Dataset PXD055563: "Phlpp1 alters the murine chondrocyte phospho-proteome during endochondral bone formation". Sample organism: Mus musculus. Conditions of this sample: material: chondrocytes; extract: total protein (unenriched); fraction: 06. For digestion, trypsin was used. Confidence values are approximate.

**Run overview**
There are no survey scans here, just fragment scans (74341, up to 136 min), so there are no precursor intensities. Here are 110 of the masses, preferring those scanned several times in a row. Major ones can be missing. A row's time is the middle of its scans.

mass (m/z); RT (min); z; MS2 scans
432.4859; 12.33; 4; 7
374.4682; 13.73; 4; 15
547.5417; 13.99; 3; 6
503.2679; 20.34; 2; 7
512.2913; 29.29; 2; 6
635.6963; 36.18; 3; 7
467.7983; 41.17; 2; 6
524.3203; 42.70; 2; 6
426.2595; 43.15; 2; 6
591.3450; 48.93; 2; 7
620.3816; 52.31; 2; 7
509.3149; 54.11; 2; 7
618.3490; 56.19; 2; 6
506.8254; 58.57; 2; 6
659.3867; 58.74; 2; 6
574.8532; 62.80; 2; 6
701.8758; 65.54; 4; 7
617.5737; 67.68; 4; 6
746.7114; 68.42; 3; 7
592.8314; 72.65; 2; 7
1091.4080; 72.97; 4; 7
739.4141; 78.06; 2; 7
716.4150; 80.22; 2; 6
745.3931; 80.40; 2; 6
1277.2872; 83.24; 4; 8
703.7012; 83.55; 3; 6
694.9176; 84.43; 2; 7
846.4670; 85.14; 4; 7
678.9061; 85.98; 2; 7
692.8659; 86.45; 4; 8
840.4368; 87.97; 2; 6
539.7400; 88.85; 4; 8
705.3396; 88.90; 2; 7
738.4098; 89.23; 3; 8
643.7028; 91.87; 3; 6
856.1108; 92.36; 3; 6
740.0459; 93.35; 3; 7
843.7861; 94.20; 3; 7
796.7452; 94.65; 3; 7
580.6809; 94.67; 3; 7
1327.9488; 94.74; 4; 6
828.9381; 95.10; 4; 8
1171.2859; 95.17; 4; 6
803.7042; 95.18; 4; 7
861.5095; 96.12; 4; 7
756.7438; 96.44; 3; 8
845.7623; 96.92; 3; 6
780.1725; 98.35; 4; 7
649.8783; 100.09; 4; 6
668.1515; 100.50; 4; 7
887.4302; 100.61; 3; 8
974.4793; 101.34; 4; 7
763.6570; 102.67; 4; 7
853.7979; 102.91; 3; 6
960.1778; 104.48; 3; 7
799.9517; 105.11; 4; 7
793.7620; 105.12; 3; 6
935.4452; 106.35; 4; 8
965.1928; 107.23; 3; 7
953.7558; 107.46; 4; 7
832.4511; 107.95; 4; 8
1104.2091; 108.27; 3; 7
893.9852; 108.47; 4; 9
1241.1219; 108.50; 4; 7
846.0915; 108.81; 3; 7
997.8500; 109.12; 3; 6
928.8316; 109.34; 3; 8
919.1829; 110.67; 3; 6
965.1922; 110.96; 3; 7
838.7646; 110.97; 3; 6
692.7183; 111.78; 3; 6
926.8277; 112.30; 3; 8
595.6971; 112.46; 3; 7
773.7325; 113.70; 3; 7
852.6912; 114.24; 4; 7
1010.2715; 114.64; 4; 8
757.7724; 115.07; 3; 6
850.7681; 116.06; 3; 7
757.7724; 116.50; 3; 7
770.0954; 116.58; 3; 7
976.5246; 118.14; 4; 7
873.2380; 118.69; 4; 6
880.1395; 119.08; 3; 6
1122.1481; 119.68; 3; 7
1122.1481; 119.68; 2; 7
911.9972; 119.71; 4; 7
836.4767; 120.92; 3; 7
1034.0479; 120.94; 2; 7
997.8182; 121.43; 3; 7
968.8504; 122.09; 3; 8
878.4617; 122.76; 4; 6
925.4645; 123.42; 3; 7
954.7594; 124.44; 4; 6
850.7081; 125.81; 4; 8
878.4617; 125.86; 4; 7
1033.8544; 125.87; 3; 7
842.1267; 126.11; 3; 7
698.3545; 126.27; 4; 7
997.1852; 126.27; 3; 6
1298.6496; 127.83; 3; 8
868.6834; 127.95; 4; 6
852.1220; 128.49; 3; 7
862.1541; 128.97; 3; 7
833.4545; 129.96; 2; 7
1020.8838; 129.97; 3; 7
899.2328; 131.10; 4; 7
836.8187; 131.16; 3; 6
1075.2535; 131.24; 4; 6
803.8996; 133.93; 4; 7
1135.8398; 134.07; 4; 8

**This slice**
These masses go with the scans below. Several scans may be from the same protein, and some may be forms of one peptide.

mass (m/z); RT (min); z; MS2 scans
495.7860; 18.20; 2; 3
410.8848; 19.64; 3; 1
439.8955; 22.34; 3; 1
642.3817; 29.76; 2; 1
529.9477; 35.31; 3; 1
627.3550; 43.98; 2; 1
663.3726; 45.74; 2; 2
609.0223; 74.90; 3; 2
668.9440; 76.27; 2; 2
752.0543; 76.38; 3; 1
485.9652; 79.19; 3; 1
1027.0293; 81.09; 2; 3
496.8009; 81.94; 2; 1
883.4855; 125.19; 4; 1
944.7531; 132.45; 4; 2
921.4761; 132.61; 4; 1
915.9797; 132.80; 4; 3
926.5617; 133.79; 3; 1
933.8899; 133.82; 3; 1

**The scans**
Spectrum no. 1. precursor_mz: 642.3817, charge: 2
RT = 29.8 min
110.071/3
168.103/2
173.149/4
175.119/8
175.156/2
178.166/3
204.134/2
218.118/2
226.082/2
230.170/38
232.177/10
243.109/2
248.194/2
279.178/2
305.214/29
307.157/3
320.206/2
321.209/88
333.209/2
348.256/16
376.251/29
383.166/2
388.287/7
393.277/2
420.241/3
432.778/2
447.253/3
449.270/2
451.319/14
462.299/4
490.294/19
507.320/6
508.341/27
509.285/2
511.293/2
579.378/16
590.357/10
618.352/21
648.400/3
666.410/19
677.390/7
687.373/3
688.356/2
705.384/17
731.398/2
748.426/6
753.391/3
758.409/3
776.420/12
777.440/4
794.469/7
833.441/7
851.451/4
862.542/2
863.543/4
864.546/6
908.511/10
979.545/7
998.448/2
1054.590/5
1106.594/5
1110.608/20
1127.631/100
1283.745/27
Leading candidate: (tmtpro)-ANQSAGK(tmtpro) - 0.99
From: tRNA (guanine(6)-N(2))-methyltransferase THUMP3 (Thumpd3, P97770)
What each peak is:
cleaved tag: 305.21
a1+: 348.26
b1+: 376.25
y1+: 451.32
a2+: 462.30
b2+: 490.29
y2+: 508.34
y3+: 579.38
a3+: 590.36
b3+: 618.35
y4-H2O+: 648.40
y4+: 666.41
a4+: 677.39
b4-H2O+: 687.37
b4-NH3+: 688.36
b4+: 705.38
a5+: 748.43
b5-H2O+: 758.41
b5+: 776.42
y5-NH3+: 777.44
y5+: 794.47
b6+: 833.44
y6+: 908.51

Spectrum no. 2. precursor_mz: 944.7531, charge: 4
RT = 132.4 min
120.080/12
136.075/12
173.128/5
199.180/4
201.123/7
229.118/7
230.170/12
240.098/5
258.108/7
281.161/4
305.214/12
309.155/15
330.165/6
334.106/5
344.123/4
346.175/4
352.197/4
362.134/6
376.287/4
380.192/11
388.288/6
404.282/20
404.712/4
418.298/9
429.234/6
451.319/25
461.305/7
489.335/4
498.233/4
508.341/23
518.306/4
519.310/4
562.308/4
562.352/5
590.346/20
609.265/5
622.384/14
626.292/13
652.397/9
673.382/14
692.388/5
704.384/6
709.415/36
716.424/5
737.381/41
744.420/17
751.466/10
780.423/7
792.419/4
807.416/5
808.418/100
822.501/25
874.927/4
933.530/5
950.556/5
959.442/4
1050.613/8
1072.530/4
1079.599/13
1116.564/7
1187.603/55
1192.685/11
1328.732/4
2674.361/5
Leading candidate: (tmtpro)-VGEM(ox)APPNAYTVTDLVEYSIIIEQLSNGK(tmtpro) - 0.99
From: Dolichyl-diphosphooligosaccharide--protein glycosyltransferase 48 kDa subunit (Ddost, O54734)
What each peak is:
imm(Y): 136.08
int TV-CO: 173.13
int TV: 201.12
int DL: 229.12
int EQ-H2O: 240.10
int EQ: 258.11
cleaved tag: 305.21
int PPN: 309.16
int TDL: 330.17
int GEM(ox): 334.11
a1+: 376.29
int APPN: 380.19
b1+: 404.28
int VTDL: 429.23
y1+: 451.32
b2+: 461.31
y2+: 508.34
a3+: 562.35
b3+: 590.35
y3+: 622.38
b4-CH4SO+: 673.38
y4-NH3+: 692.39
y4+: 709.42
b4+: 737.38
b5-CH4SO+: 744.42
a5+: 780.42
b5+: 808.42
y5+: 822.50
y6-NH3+: 933.53
y6+: 950.56
y7+: 1079.60
b8+: 1116.56
b9+: 1187.60
y8+: 1192.69

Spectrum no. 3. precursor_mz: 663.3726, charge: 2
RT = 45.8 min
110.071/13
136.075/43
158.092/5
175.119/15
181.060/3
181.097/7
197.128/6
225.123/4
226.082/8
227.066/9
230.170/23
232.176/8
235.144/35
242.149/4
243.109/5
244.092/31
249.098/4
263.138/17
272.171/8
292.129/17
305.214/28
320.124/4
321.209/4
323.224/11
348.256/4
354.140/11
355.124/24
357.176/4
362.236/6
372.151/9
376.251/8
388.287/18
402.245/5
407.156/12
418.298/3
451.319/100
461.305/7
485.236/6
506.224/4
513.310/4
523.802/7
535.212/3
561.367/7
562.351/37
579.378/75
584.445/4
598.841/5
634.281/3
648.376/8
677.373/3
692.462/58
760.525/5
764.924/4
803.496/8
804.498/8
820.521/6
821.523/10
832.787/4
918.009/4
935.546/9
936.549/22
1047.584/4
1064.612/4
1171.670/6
Leading candidate: VYQDQLQK(tmtpro) - 0.99
From: Torsin-1B (Tor1b, Q9ER41)
What each peak is:
imm(Y): 136.08
a2+: 235.14
int QL: 242.15
int QD: 244.09
b2+: 263.14
int YQ: 292.13
cleaved tag: 305.21
int DQL: 357.18
int QDQ: 372.15
int YQD: 407.16
y1+: 451.32
int QDQL: 485.24
b4+: 506.22
int YQDQ: 535.21
y2-H2O+: 561.37
y2-NH3+: 562.35
y2+: 579.38
b5+: 634.28
y3+: 692.46
y4-NH3+: 803.50
y4+: 820.52
y5+: 935.55

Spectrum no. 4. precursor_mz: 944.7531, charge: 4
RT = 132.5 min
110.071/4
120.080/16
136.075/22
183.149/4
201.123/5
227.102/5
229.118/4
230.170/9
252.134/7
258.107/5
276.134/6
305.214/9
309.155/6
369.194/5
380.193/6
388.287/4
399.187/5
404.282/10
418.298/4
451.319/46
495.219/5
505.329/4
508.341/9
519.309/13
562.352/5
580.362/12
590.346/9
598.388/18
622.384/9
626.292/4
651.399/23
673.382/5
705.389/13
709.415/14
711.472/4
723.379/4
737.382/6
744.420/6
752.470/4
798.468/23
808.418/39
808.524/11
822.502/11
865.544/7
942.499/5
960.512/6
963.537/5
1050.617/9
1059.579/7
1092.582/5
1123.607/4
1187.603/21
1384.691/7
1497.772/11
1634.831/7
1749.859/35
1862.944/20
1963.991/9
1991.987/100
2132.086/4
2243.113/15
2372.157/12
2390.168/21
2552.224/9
The same precursor as scan 2 and at about the same time. Shared peaks include scan 2's b4+, b5+, b9+, y1+, y2+, y3+, y4+ and y5+.
Leading candidate: (tmtpro)-VGEM(ox)APPNAYTVTDLVEYSIIIEQLSNGK(tmtpro) - 0.90
From: Dolichyl-diphosphooligosaccharide--protein glycosyltransferase 48 kDa subunit (Ddost, O54734)
What each peak is:
imm(Y): 136.08
cleaved tag: 305.21
int PPN: 309.16
int APPN: 380.19
b1+: 404.28
y1+: 451.32
y2+: 508.34
a3+: 562.35
b3+: 590.35
y3+: 622.38
b4-CH4SO+: 673.38
y4+: 709.42
b4+: 737.38
b5-CH4SO+: 744.42
b5+: 808.42
y5+: 822.50
b9-CH4SO+: 1123.61
b9+: 1187.60

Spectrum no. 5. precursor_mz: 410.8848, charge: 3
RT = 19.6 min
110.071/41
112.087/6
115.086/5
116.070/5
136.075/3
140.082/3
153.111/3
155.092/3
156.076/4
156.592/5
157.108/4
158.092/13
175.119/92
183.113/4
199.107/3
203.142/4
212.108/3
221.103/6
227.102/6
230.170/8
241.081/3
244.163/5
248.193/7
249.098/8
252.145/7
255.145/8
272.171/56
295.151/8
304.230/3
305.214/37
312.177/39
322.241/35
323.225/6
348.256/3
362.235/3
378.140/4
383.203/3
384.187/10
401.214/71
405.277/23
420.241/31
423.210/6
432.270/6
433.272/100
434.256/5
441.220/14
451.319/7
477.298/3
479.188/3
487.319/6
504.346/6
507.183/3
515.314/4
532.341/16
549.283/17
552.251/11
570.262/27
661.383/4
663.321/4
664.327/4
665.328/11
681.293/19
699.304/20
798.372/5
Leading candidate: (tmtpro)-QVEEEHR - 0.99
From: Golgi integral membrane protein 4 (Golim4, Q8BXA1)
What each peak is:
imm(H): 110.07
imm(R-NH3): 112.09
y2++: 156.59
y1-H2O+: 157.11
y1-NH3+: 158.09
y1+: 175.12
y3-H2O++: 212.11
y2-NH3+: 295.15
cleaved tag: 305.21
y2+: 312.18
a1+: 405.28
y3-H2O+: 423.21
b1+: 433.27
y3+: 441.22
a2+: 504.35
b2-NH3+: 515.31
b2+: 532.34
y4-H2O+: 552.25
y4+: 570.26
b3+: 661.38
y5-H2O+: 681.29
y5+: 699.30
y6+: 798.37

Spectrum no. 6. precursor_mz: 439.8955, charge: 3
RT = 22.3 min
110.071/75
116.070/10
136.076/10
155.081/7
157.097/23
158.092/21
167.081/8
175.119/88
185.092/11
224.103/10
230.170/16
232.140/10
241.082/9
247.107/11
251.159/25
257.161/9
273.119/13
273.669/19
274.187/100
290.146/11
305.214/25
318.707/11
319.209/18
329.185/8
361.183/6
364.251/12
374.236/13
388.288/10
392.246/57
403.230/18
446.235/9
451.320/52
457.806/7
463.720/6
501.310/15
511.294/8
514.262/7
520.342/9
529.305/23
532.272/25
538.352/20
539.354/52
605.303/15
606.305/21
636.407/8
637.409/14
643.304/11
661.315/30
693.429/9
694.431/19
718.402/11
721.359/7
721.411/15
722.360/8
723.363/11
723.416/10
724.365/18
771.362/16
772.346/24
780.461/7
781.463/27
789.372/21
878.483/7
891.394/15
Leading candidate: (tmtpro)-SHQEELDR - 0.99
From: FK506-binding protein 15 (Fkbp15, Q6P9Q6)
What each peak is:
imm(H): 110.07
y1-NH3+: 158.09
y1+: 175.12
y2-NH3+: 273.12
y2+: 290.15
cleaved tag: 305.21
b3++: 329.19
a1+: 364.25
b1+: 392.25
y3+: 403.23
y7++: 463.72
a2+: 501.31
b2-H2O+: 511.29
y4-H2O+: 514.26
b2+: 529.31
y4+: 532.27
y5-H2O+: 643.30
y5+: 661.32
y6-H2O+: 771.36
y6-NH3+: 772.35
y6+: 789.37

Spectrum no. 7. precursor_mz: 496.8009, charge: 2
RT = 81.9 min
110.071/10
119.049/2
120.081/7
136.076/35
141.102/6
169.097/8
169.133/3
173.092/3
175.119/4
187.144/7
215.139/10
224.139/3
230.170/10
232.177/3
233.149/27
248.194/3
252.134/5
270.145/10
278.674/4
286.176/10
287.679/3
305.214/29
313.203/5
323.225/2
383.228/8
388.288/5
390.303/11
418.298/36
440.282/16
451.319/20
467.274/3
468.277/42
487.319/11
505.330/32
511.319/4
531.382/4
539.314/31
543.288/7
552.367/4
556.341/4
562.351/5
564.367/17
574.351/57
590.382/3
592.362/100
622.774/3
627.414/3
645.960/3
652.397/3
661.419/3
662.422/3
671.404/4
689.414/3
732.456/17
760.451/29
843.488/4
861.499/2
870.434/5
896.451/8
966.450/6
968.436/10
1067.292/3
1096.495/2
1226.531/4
Leading candidate: (tmtpro)-AVSDLAL - 0.75
From: Sorting nexin 4 (Snx4, A0A338P7D2), if the peptide is right
What each peak is:
cleaved tag: 305.21
b3+: 562.35
b6-H2O+: 843.49
b6+: 861.50

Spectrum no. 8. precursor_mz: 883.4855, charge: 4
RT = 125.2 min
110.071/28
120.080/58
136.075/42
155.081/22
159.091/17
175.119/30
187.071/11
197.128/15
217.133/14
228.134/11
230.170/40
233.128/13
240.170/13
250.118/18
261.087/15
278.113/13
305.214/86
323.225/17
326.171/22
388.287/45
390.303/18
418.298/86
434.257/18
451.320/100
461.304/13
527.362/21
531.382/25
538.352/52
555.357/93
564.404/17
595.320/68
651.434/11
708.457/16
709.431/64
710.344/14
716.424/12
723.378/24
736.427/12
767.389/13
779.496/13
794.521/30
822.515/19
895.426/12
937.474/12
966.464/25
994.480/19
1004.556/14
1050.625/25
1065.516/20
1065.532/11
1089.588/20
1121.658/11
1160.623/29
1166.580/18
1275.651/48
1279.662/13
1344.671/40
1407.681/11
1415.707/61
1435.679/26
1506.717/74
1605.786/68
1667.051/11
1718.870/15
Leading candidate: (tmtpro)-LHPGIIDAIK(tmtpro)PFLDYYEQVDGISYR - 0.90
From: Torsin-1B (Tor1b, Q9ER41)
What each peak is:
imm(H): 110.07
imm(F): 120.08
imm(Y): 136.08
y1+: 175.12
cleaved tag: 305.21
a1+: 390.30
b1+: 418.30
a2+: 527.36
b2+: 555.36
y5+: 595.32
b4+: 709.43
y6+: 710.34
a5+: 794.52
b5+: 822.52
y8+: 937.47
b7+: 1050.63
b8+: 1121.66
b10+: 1667.05

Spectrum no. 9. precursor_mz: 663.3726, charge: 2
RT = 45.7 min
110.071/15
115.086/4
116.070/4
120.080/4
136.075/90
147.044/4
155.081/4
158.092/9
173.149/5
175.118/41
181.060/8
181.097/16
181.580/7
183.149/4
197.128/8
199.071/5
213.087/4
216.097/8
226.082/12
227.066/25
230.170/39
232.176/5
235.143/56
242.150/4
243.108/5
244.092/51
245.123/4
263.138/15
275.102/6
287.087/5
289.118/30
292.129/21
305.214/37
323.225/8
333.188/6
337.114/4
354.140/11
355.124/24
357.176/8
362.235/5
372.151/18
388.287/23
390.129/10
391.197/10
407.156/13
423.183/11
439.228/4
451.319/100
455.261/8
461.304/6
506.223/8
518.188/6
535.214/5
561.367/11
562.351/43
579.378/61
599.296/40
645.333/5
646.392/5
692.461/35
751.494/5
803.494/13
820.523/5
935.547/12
The same precursor as scan 3 and at about the same time. The peaks in common include that scan's b2+, b4+, y1+, y2+, y3+, y4+ and y5+.
Leading candidate: VYQDQLQK(tmtpro) - 0.99
From: Torsin-1B (Tor1b, Q9ER41)
What each peak is:
imm(Y): 136.08
int QD-CO: 216.10
a2+: 235.14
int QL: 242.15
int QD: 244.09
b2+: 263.14
int YQ: 292.13
cleaved tag: 305.21
int DQL: 357.18
int QDQ: 372.15
b3+: 391.20
int YQD: 407.16
y1+: 451.32
b4+: 506.22
int YQDQ: 535.21
y2-H2O+: 561.37
y2-NH3+: 562.35
y2+: 579.38
y3+: 692.46
y4-NH3+: 803.49
y4+: 820.52
y5+: 935.55

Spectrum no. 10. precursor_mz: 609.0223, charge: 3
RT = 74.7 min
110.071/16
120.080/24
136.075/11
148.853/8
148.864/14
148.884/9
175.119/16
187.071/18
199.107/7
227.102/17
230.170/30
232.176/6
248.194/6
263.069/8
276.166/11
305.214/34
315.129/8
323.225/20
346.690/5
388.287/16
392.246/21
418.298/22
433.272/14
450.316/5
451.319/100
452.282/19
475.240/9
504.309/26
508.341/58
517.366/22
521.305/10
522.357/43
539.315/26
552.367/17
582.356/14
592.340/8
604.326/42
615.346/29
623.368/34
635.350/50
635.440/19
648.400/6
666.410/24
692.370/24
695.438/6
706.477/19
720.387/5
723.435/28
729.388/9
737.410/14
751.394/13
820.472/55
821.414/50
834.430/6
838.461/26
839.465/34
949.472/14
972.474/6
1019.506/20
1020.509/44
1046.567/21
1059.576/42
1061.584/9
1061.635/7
Leading candidate: (tmtpro)-QAMGEQAVALAK(tmtpro) - 0.99
From: Propionyl-CoA carboxylase alpha chain, mitochondrial (Pcca, Q91ZA3)
What each peak is:
cleaved tag: 305.21
int GEQ: 315.13
b1+: 433.27
y1+: 451.32
b2+: 504.31
y2+: 522.36
b3+: 635.35
y3+: 635.44
b4+: 692.37
y4+: 706.48
b5+: 821.41
b6+: 949.47
b7+: 1020.51

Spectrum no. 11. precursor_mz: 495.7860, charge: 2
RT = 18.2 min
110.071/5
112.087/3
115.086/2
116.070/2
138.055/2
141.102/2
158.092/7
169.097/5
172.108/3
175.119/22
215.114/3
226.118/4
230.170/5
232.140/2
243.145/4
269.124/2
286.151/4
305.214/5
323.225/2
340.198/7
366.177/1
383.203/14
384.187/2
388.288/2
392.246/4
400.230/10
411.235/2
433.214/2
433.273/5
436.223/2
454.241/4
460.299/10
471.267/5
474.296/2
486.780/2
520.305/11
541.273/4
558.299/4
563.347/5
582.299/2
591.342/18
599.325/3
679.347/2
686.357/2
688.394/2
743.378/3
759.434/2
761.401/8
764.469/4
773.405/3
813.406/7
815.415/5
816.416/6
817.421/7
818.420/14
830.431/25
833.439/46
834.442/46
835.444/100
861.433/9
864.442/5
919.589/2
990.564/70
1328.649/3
Leading candidate: (tmtpro)-SQAPAGR - 0.99
From: FK506-binding protein 15 (Fkbp15, Q6P9Q6)
What each peak is:
imm(R-NH3): 112.09
y1-NH3+: 158.09
y1+: 175.12
y2-NH3+: 215.11
int PAG: 226.12
y2+: 232.14
y3-NH3+: 286.15
cleaved tag: 305.21
y4-NH3+: 383.20
b1+: 392.25
y4+: 400.23
y5-NH3+: 454.24
y5+: 471.27
precursor-H2O++: 486.78
b2+: 520.31
a3+: 563.35
y6-NH3+: 582.30
b3+: 591.34
y6+: 599.33
b4+: 688.39
b5+: 759.43
precursor+: 990.56

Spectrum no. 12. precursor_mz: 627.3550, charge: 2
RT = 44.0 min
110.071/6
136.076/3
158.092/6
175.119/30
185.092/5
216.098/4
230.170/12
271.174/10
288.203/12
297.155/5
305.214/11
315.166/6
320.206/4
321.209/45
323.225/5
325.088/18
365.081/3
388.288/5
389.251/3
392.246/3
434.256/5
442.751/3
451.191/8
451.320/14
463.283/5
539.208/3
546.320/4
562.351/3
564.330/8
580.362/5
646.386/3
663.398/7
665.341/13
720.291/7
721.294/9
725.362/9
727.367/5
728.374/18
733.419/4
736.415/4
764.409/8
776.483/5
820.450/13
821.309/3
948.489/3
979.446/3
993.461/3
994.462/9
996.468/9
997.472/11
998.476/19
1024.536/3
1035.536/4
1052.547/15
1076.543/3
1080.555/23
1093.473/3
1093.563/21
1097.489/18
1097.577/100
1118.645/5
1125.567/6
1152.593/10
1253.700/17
Leading candidate: (tmtpro)-ESSGVTTLR - 0.99
From: Solute carrier family 53 member 1 (Xpr1, Q9Z0U0)
What each peak is:
y1-NH3+: 158.09
y1+: 175.12
y2-NH3+: 271.17
y2+: 288.20
cleaved tag: 305.21
y3+: 389.25
b1+: 434.26
y6+: 646.39
b4+: 665.34
y7+: 733.42
a5+: 736.42
b5+: 764.41
y8+: 820.45
b7-H2O+: 948.49
precursor+: 1253.70

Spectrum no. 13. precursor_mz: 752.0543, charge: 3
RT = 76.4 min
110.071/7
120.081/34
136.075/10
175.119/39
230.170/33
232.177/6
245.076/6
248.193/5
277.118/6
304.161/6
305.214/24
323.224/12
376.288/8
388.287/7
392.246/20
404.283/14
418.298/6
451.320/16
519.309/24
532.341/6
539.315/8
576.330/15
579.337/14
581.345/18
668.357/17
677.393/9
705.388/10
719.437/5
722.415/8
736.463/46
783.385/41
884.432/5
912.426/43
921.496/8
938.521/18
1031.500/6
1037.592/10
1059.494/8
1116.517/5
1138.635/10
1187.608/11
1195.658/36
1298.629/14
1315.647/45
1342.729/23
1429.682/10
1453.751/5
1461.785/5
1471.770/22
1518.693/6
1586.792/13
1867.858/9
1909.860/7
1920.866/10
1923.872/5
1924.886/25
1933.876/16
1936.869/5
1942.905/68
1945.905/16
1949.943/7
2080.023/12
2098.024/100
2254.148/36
Leading candidate: (tmtpro)-SFEDEFGTVSDK(tmtpro)ER - 0.99
From: Crooked neck-like protein 1 (Crnkl1, P63154)
What each peak is:
imm(F): 120.08
y1+: 175.12
int ED: 245.08
int FE: 277.12
y2+: 304.16
cleaved tag: 305.21
b1+: 392.25
b2+: 539.32
b3+: 668.36
y3-NH3+: 719.44
y3+: 736.46
b4+: 783.39
a5+: 884.43
b5+: 912.43
y5-NH3+: 921.50
y5+: 938.52
a6+: 1031.50
y6+: 1037.59
b6+: 1059.49
b7+: 1116.52
y7+: 1138.64
y8+: 1195.66
b9-H2O+: 1298.63
y9+: 1342.73
y10-H2O+: 1453.75
y10+: 1471.77
b11+: 1518.69
y11+: 1586.79
b13+: 2080.02
precursor+: 2254.15

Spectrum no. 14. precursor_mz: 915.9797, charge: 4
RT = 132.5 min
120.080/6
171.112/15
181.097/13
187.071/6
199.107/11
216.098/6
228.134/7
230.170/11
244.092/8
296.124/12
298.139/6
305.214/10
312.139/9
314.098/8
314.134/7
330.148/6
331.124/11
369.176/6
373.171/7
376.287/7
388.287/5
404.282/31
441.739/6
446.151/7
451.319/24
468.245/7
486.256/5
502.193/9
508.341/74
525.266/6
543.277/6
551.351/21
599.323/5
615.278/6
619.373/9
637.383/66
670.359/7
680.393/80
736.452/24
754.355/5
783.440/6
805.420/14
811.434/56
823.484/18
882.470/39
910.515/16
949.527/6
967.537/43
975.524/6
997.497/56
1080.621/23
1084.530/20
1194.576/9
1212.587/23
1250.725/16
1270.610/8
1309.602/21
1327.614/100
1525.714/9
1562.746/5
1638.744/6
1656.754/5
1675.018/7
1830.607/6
Leading candidate: (tmtpro)-VFEMADSQDPTMIGVAVDTVGILGSSVEGK(tmtpro) - 0.99
From: 26S proteasome non-ATPase regulatory subunit 5 (Psmd5, Q8BJY1)
What each peak is:
imm(F): 120.08
int IG: 171.11
int PT-H2O: 181.10
int AD: 187.07
int PT: 199.11
int SQ: 216.10
int GVA: 228.13
int QD: 244.09
int DPT-H2O: 296.12
cleaved tag: 305.21
int PTM-H2O: 312.14
int DPT: 314.13
int PTM: 330.15
int DSQ: 331.12
int DTVG: 373.17
a1+: 376.29
b1+: 404.28
int DSQD: 446.15
y1+: 451.32
y2+: 508.34
b2+: 551.35
int PTMIGV: 599.32
y3-H2O+: 619.37
y3+: 637.38
b3+: 680.39
y4+: 736.45
y13++: 783.44
b4+: 811.43
y5+: 823.48
b5+: 882.47
y6+: 910.52
y7-H2O+: 949.53
y7+: 967.54
b6+: 997.50
y8+: 1080.62
b7+: 1084.53
b8-H2O+: 1194.58
b8+: 1212.59
y10+: 1250.73
b9-H2O+: 1309.60
b9+: 1327.61
b11+: 1525.71
b12-H2O+: 1638.74
b12+: 1656.75

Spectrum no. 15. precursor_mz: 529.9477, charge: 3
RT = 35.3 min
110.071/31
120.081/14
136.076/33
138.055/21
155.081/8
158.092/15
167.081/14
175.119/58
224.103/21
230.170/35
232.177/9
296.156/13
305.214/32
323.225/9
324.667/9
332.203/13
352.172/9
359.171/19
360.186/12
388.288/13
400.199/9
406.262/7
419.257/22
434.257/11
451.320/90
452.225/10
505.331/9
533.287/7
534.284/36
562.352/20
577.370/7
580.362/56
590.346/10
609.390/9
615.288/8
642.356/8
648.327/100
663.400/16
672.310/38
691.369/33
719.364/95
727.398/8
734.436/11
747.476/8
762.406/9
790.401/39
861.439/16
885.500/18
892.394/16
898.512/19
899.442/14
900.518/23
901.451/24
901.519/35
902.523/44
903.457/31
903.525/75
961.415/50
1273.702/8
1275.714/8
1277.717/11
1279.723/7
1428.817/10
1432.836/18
Leading candidate: (tmtpro)-NN(deam)GGAAAM(ox)EK(tmtpro) - 0.98
From: Phosphoserine aminotransferase (Psat1, Q99K85)
What each peak is:
cleaved tag: 305.21
b1+: 419.26
y1+: 451.32
b2+: 534.28
y2-H2O+: 562.35
y2+: 580.36
b4+: 648.33
y3-CH4SO+: 663.40
a5+: 691.37
b5+: 719.36
y3+: 727.40
y4-CH4SO+: 734.44
a6+: 762.41
b6+: 790.40
b7+: 861.44

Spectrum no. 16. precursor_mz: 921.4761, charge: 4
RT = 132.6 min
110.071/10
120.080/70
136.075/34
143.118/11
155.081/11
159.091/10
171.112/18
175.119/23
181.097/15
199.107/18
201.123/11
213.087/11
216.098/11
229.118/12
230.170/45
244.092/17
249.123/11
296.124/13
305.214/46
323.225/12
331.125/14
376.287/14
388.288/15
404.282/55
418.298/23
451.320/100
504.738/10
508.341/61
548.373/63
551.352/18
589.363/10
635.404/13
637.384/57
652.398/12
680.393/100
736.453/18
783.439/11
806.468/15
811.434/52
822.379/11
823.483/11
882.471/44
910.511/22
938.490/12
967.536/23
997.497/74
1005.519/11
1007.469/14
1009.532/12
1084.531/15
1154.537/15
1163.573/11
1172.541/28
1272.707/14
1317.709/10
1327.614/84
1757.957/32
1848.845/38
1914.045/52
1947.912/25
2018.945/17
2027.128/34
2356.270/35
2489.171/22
Leading candidate: not identified

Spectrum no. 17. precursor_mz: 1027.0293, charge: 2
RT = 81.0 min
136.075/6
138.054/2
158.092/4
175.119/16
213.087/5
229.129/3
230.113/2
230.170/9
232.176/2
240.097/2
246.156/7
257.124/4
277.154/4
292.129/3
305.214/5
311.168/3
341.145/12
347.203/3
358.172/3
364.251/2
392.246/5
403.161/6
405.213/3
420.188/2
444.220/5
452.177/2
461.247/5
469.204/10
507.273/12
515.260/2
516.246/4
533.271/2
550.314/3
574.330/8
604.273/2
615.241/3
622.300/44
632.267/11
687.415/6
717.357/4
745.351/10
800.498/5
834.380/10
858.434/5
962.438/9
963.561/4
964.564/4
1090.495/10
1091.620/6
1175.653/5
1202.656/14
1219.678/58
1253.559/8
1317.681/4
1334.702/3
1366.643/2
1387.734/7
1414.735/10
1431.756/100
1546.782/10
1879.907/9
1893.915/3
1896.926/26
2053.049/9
Leading candidate: (tmtpro)-SDDPDQQYLILNTAR - 0.99
From: Vacuolar protein sorting-associated protein 35 (Vps35, Q9EQH3)
What each peak is:
imm(Y): 136.08
y1-NH3+: 158.09
y1+: 175.12
int DP: 213.09
y2-NH3+: 229.13
y2+: 246.16
int QQ: 257.12
int YL: 277.15
int QY: 292.13
cleaved tag: 305.21
int PDQ: 341.15
y3+: 347.20
a1+: 364.25
b1+: 392.25
int QYL: 405.21
int QQY: 420.19
y4-NH3+: 444.22
y4+: 461.25
int PDQQ: 469.20
b2+: 507.27
int QQYL: 533.27
y5+: 574.33
b3+: 622.30
int PDQQY: 632.27
y6+: 687.42
int PDQQYL: 745.35
y7+: 800.50
b5+: 834.38
b6+: 962.44
y8+: 963.56
y8+ isotope: 964.56
b7+: 1090.50
y9+: 1091.62
y10-NH3+: 1202.66
y10+: 1219.68
b8+: 1253.56
y11-NH3+: 1317.68
y11+: 1334.70
b9+: 1366.64
y12-NH3+: 1414.74
y12+: 1431.76
y13+: 1546.78
precursor+: 2053.05

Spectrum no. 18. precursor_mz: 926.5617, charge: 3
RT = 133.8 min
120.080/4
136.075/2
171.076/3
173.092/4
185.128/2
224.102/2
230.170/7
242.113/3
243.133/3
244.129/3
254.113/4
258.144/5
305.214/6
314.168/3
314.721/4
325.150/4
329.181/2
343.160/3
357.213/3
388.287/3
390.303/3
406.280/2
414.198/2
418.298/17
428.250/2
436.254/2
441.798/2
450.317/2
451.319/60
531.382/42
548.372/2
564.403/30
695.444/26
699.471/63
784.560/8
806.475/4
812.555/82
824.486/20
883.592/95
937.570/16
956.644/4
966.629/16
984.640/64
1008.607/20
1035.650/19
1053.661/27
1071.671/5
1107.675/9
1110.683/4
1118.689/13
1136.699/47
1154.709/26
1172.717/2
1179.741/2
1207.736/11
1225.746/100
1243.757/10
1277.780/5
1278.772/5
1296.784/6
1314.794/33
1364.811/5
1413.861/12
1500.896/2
Leading candidate: (tmtpro)-IIPAIATSTAAVSGLVALEMIK(tmtpro) - 0.99
From: Ubiquitin-like modifier-activating enzyme 6 (Uba6, Q8C7R4)
What each peak is:
int AT: 173.09
int AI: 185.13
int LE: 243.13
int TAA: 244.13
int AVS: 258.14
cleaved tag: 305.21
int ALE: 314.17
int AAVS: 329.18
int AIAT: 357.21
a1+: 390.30
b1+: 418.30
y1+: 451.32
b2+: 531.38
y2+: 564.40
y3+: 695.44
b4+: 699.47
a5+: 784.56
y4-H2O+: 806.48
b5+: 812.56
y4+: 824.49
b6+: 883.59
y5+: 937.57
a7+: 956.64
b7-H2O+: 966.63
b7+: 984.64
y6+: 1008.61
b8-H2O+: 1053.66
b8+: 1071.67
y7+: 1107.68
b9-H2O+: 1154.71
b9+: 1172.72
b10-H2O+: 1225.75
b10+: 1243.76
y9+: 1277.78
b11-H2O+: 1296.78
b11+: 1314.79
y10+: 1364.81
b12+: 1413.86
b13+: 1500.90

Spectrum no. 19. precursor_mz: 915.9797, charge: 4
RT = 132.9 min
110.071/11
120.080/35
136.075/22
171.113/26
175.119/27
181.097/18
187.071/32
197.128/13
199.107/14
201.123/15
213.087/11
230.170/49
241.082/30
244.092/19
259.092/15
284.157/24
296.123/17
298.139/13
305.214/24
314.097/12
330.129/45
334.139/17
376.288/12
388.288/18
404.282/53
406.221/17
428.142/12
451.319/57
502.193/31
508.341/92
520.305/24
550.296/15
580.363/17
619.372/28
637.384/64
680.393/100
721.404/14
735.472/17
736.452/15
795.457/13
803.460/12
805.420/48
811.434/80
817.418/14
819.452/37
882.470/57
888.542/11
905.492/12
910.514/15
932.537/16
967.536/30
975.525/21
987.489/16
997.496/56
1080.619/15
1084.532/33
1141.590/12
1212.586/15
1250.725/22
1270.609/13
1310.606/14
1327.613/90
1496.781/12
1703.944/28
Same precursor as scan 14 and at about the same time. Recurring here: scan 14's y1+, y2+, y3+, y4+, y6+, y7+, y8+ and y10+.
Leading candidate: (tmtpro)-VFEMADSQDPTMIGVAVDTVGILGSSVEGK(tmtpro) - 0.99
From: 26S proteasome non-ATPase regulatory subunit 5 (Psmd5, Q8BJY1)
What each peak is:
imm(F): 120.08
int IG: 171.11
int PT-H2O: 181.10
int AD: 187.07
int PT: 199.11
int TV: 201.12
int DP: 213.09
int QD: 244.09
cleaved tag: 305.21
a1+: 376.29
b1+: 404.28
y1+: 451.32
y2+: 508.34
y3-H2O+: 619.37
y3+: 637.38
b3+: 680.39
y4+: 736.45
b4+: 811.43
b5+: 882.47
y6+: 910.51
y7+: 967.54
b6+: 997.50
y8+: 1080.62
b7+: 1084.53
b8+: 1212.59
y10+: 1250.73
b9+: 1327.61

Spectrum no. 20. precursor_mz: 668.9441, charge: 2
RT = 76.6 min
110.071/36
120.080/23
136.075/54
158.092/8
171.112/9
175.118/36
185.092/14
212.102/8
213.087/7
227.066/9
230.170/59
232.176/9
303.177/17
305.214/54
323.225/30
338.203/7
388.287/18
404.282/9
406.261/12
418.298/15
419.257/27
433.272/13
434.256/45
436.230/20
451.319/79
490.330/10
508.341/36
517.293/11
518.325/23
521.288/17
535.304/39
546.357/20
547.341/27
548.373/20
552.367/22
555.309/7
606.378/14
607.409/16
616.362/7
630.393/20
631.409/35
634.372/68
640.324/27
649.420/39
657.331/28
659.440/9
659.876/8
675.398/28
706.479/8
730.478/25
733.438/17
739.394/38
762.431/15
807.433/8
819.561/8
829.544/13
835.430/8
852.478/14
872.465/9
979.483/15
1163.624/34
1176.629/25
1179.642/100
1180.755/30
Leading candidate: (tmtpro)-NVLVVGK(tmtpro) - 0.99
From: SH3 domain-binding protein 4 (Sh3bp4, Q921I6)
What each peak is:
cleaved tag: 305.21
b1+: 419.26
y1+: 451.32
a2+: 490.33
y2+: 508.34
b2+: 518.33
y3+: 607.41
b3+: 631.41
y4+: 706.48
b4+: 730.48
y5+: 819.56
b5+: 829.54

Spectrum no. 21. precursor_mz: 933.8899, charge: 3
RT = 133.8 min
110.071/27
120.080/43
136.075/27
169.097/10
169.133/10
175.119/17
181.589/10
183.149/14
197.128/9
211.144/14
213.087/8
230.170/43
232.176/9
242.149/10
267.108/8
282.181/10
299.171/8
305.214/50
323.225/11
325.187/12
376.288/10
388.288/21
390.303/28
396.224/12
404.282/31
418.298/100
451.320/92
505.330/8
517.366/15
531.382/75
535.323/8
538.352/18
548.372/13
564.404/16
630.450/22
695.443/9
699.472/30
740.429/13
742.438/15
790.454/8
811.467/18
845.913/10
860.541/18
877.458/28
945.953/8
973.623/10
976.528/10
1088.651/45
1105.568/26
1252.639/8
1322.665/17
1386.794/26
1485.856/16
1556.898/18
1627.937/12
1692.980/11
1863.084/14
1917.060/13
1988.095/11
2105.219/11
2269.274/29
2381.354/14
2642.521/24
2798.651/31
Leading candidate: no confident match

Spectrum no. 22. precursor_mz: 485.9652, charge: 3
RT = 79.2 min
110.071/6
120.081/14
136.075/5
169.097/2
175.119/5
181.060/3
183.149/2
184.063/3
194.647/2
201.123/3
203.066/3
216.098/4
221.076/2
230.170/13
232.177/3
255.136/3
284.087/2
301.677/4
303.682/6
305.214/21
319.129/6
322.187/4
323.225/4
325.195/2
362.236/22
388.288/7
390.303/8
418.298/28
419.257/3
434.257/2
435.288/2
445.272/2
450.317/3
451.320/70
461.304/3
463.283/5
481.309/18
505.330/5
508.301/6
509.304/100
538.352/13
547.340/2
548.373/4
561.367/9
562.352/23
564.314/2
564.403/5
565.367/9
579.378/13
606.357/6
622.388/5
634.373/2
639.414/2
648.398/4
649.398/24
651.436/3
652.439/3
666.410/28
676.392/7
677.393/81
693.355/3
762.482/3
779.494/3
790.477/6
Leading candidate: (tmtpro)-GFPALSQK(tmtpro) - 0.99
From: Protein numb homolog (Numb, Q9QZS3) (or a close relative)
What each peak is:
imm(F): 120.08
int PA: 169.10
int LS: 201.12
int SQ: 216.10
cleaved tag: 305.21
y3-NH3++: 325.20
b1+: 362.24
y1+: 451.32
a2+: 481.31
b2+: 509.30
y2-H2O+: 561.37
y2-NH3+: 562.35
y2+: 579.38
b3+: 606.36
y3-H2O+: 648.40
a4+: 649.40
y3+: 666.41
b4+: 677.39
a5+: 762.48
y4+: 779.49
b5+: 790.48

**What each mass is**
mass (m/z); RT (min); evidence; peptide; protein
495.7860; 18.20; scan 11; (tmtpro)-SQAPAGR; Fkbp15
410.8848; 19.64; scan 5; (tmtpro)-QVEEEHR; Golim4
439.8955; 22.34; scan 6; (tmtpro)-SHQEELDR; Fkbp15
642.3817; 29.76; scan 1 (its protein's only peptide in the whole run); (tmtpro)-ANQSAGK(tmtpro); Thumpd3 (rests on one peptide)
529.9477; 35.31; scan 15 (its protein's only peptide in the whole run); (tmtpro)-NN(deam)GGAAAM(ox)EK(tmtpro); Psat1 (rests on one peptide)
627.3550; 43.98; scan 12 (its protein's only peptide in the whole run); (tmtpro)-ESSGVTTLR; Xpr1 (rests on one peptide)
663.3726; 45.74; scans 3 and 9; VYQDQLQK(tmtpro); Tor1b
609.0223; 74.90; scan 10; (tmtpro)-QAMGEQAVALAK(tmtpro); Pcca
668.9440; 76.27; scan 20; (tmtpro)-NVLVVGK(tmtpro); Sh3bp4
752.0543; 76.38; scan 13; (tmtpro)-SFEDEFGTVSDK(tmtpro)ER; Crnkl1
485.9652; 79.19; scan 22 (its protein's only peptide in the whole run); (tmtpro)-GFPALSQK(tmtpro); Numb (or a close relative) (rests on one peptide)
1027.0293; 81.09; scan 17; (tmtpro)-SDDPDQQYLILNTAR; Vps35
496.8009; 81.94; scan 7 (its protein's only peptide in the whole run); (tmtpro)-AVSDLAL (uncertain); Snx4, if the peptide is right (rests on one peptide)
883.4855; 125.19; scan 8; (tmtpro)-LHPGIIDAIK(tmtpro)PFLDYYEQVDGISYR; Tor1b
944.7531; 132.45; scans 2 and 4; (tmtpro)-VGEM(ox)APPNAYTVTDLVEYSIIIEQLSNGK(tmtpro); Ddost
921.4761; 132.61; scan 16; unknown; -
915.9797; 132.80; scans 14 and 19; (tmtpro)-VFEMADSQDPTMIGVAVDTVGILGSSVEGK(tmtpro); Psmd5
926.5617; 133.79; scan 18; (tmtpro)-IIPAIATSTAAVSGLVALEMIK(tmtpro); Uba6
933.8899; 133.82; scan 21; unknown; -

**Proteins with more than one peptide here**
- Scans 3, 8 and 9: 2 peptides of Torsin-1B (Tor1b, Q9ER41). These scans cover residues 153-160 and 182-206 of its 336 residues.
- Scans 6 and 11: 2 peptides of FK506-binding protein 15 (Fkbp15, Q6P9Q6). These scans cover residues 765-772 and 868-874 of its 1216 residues.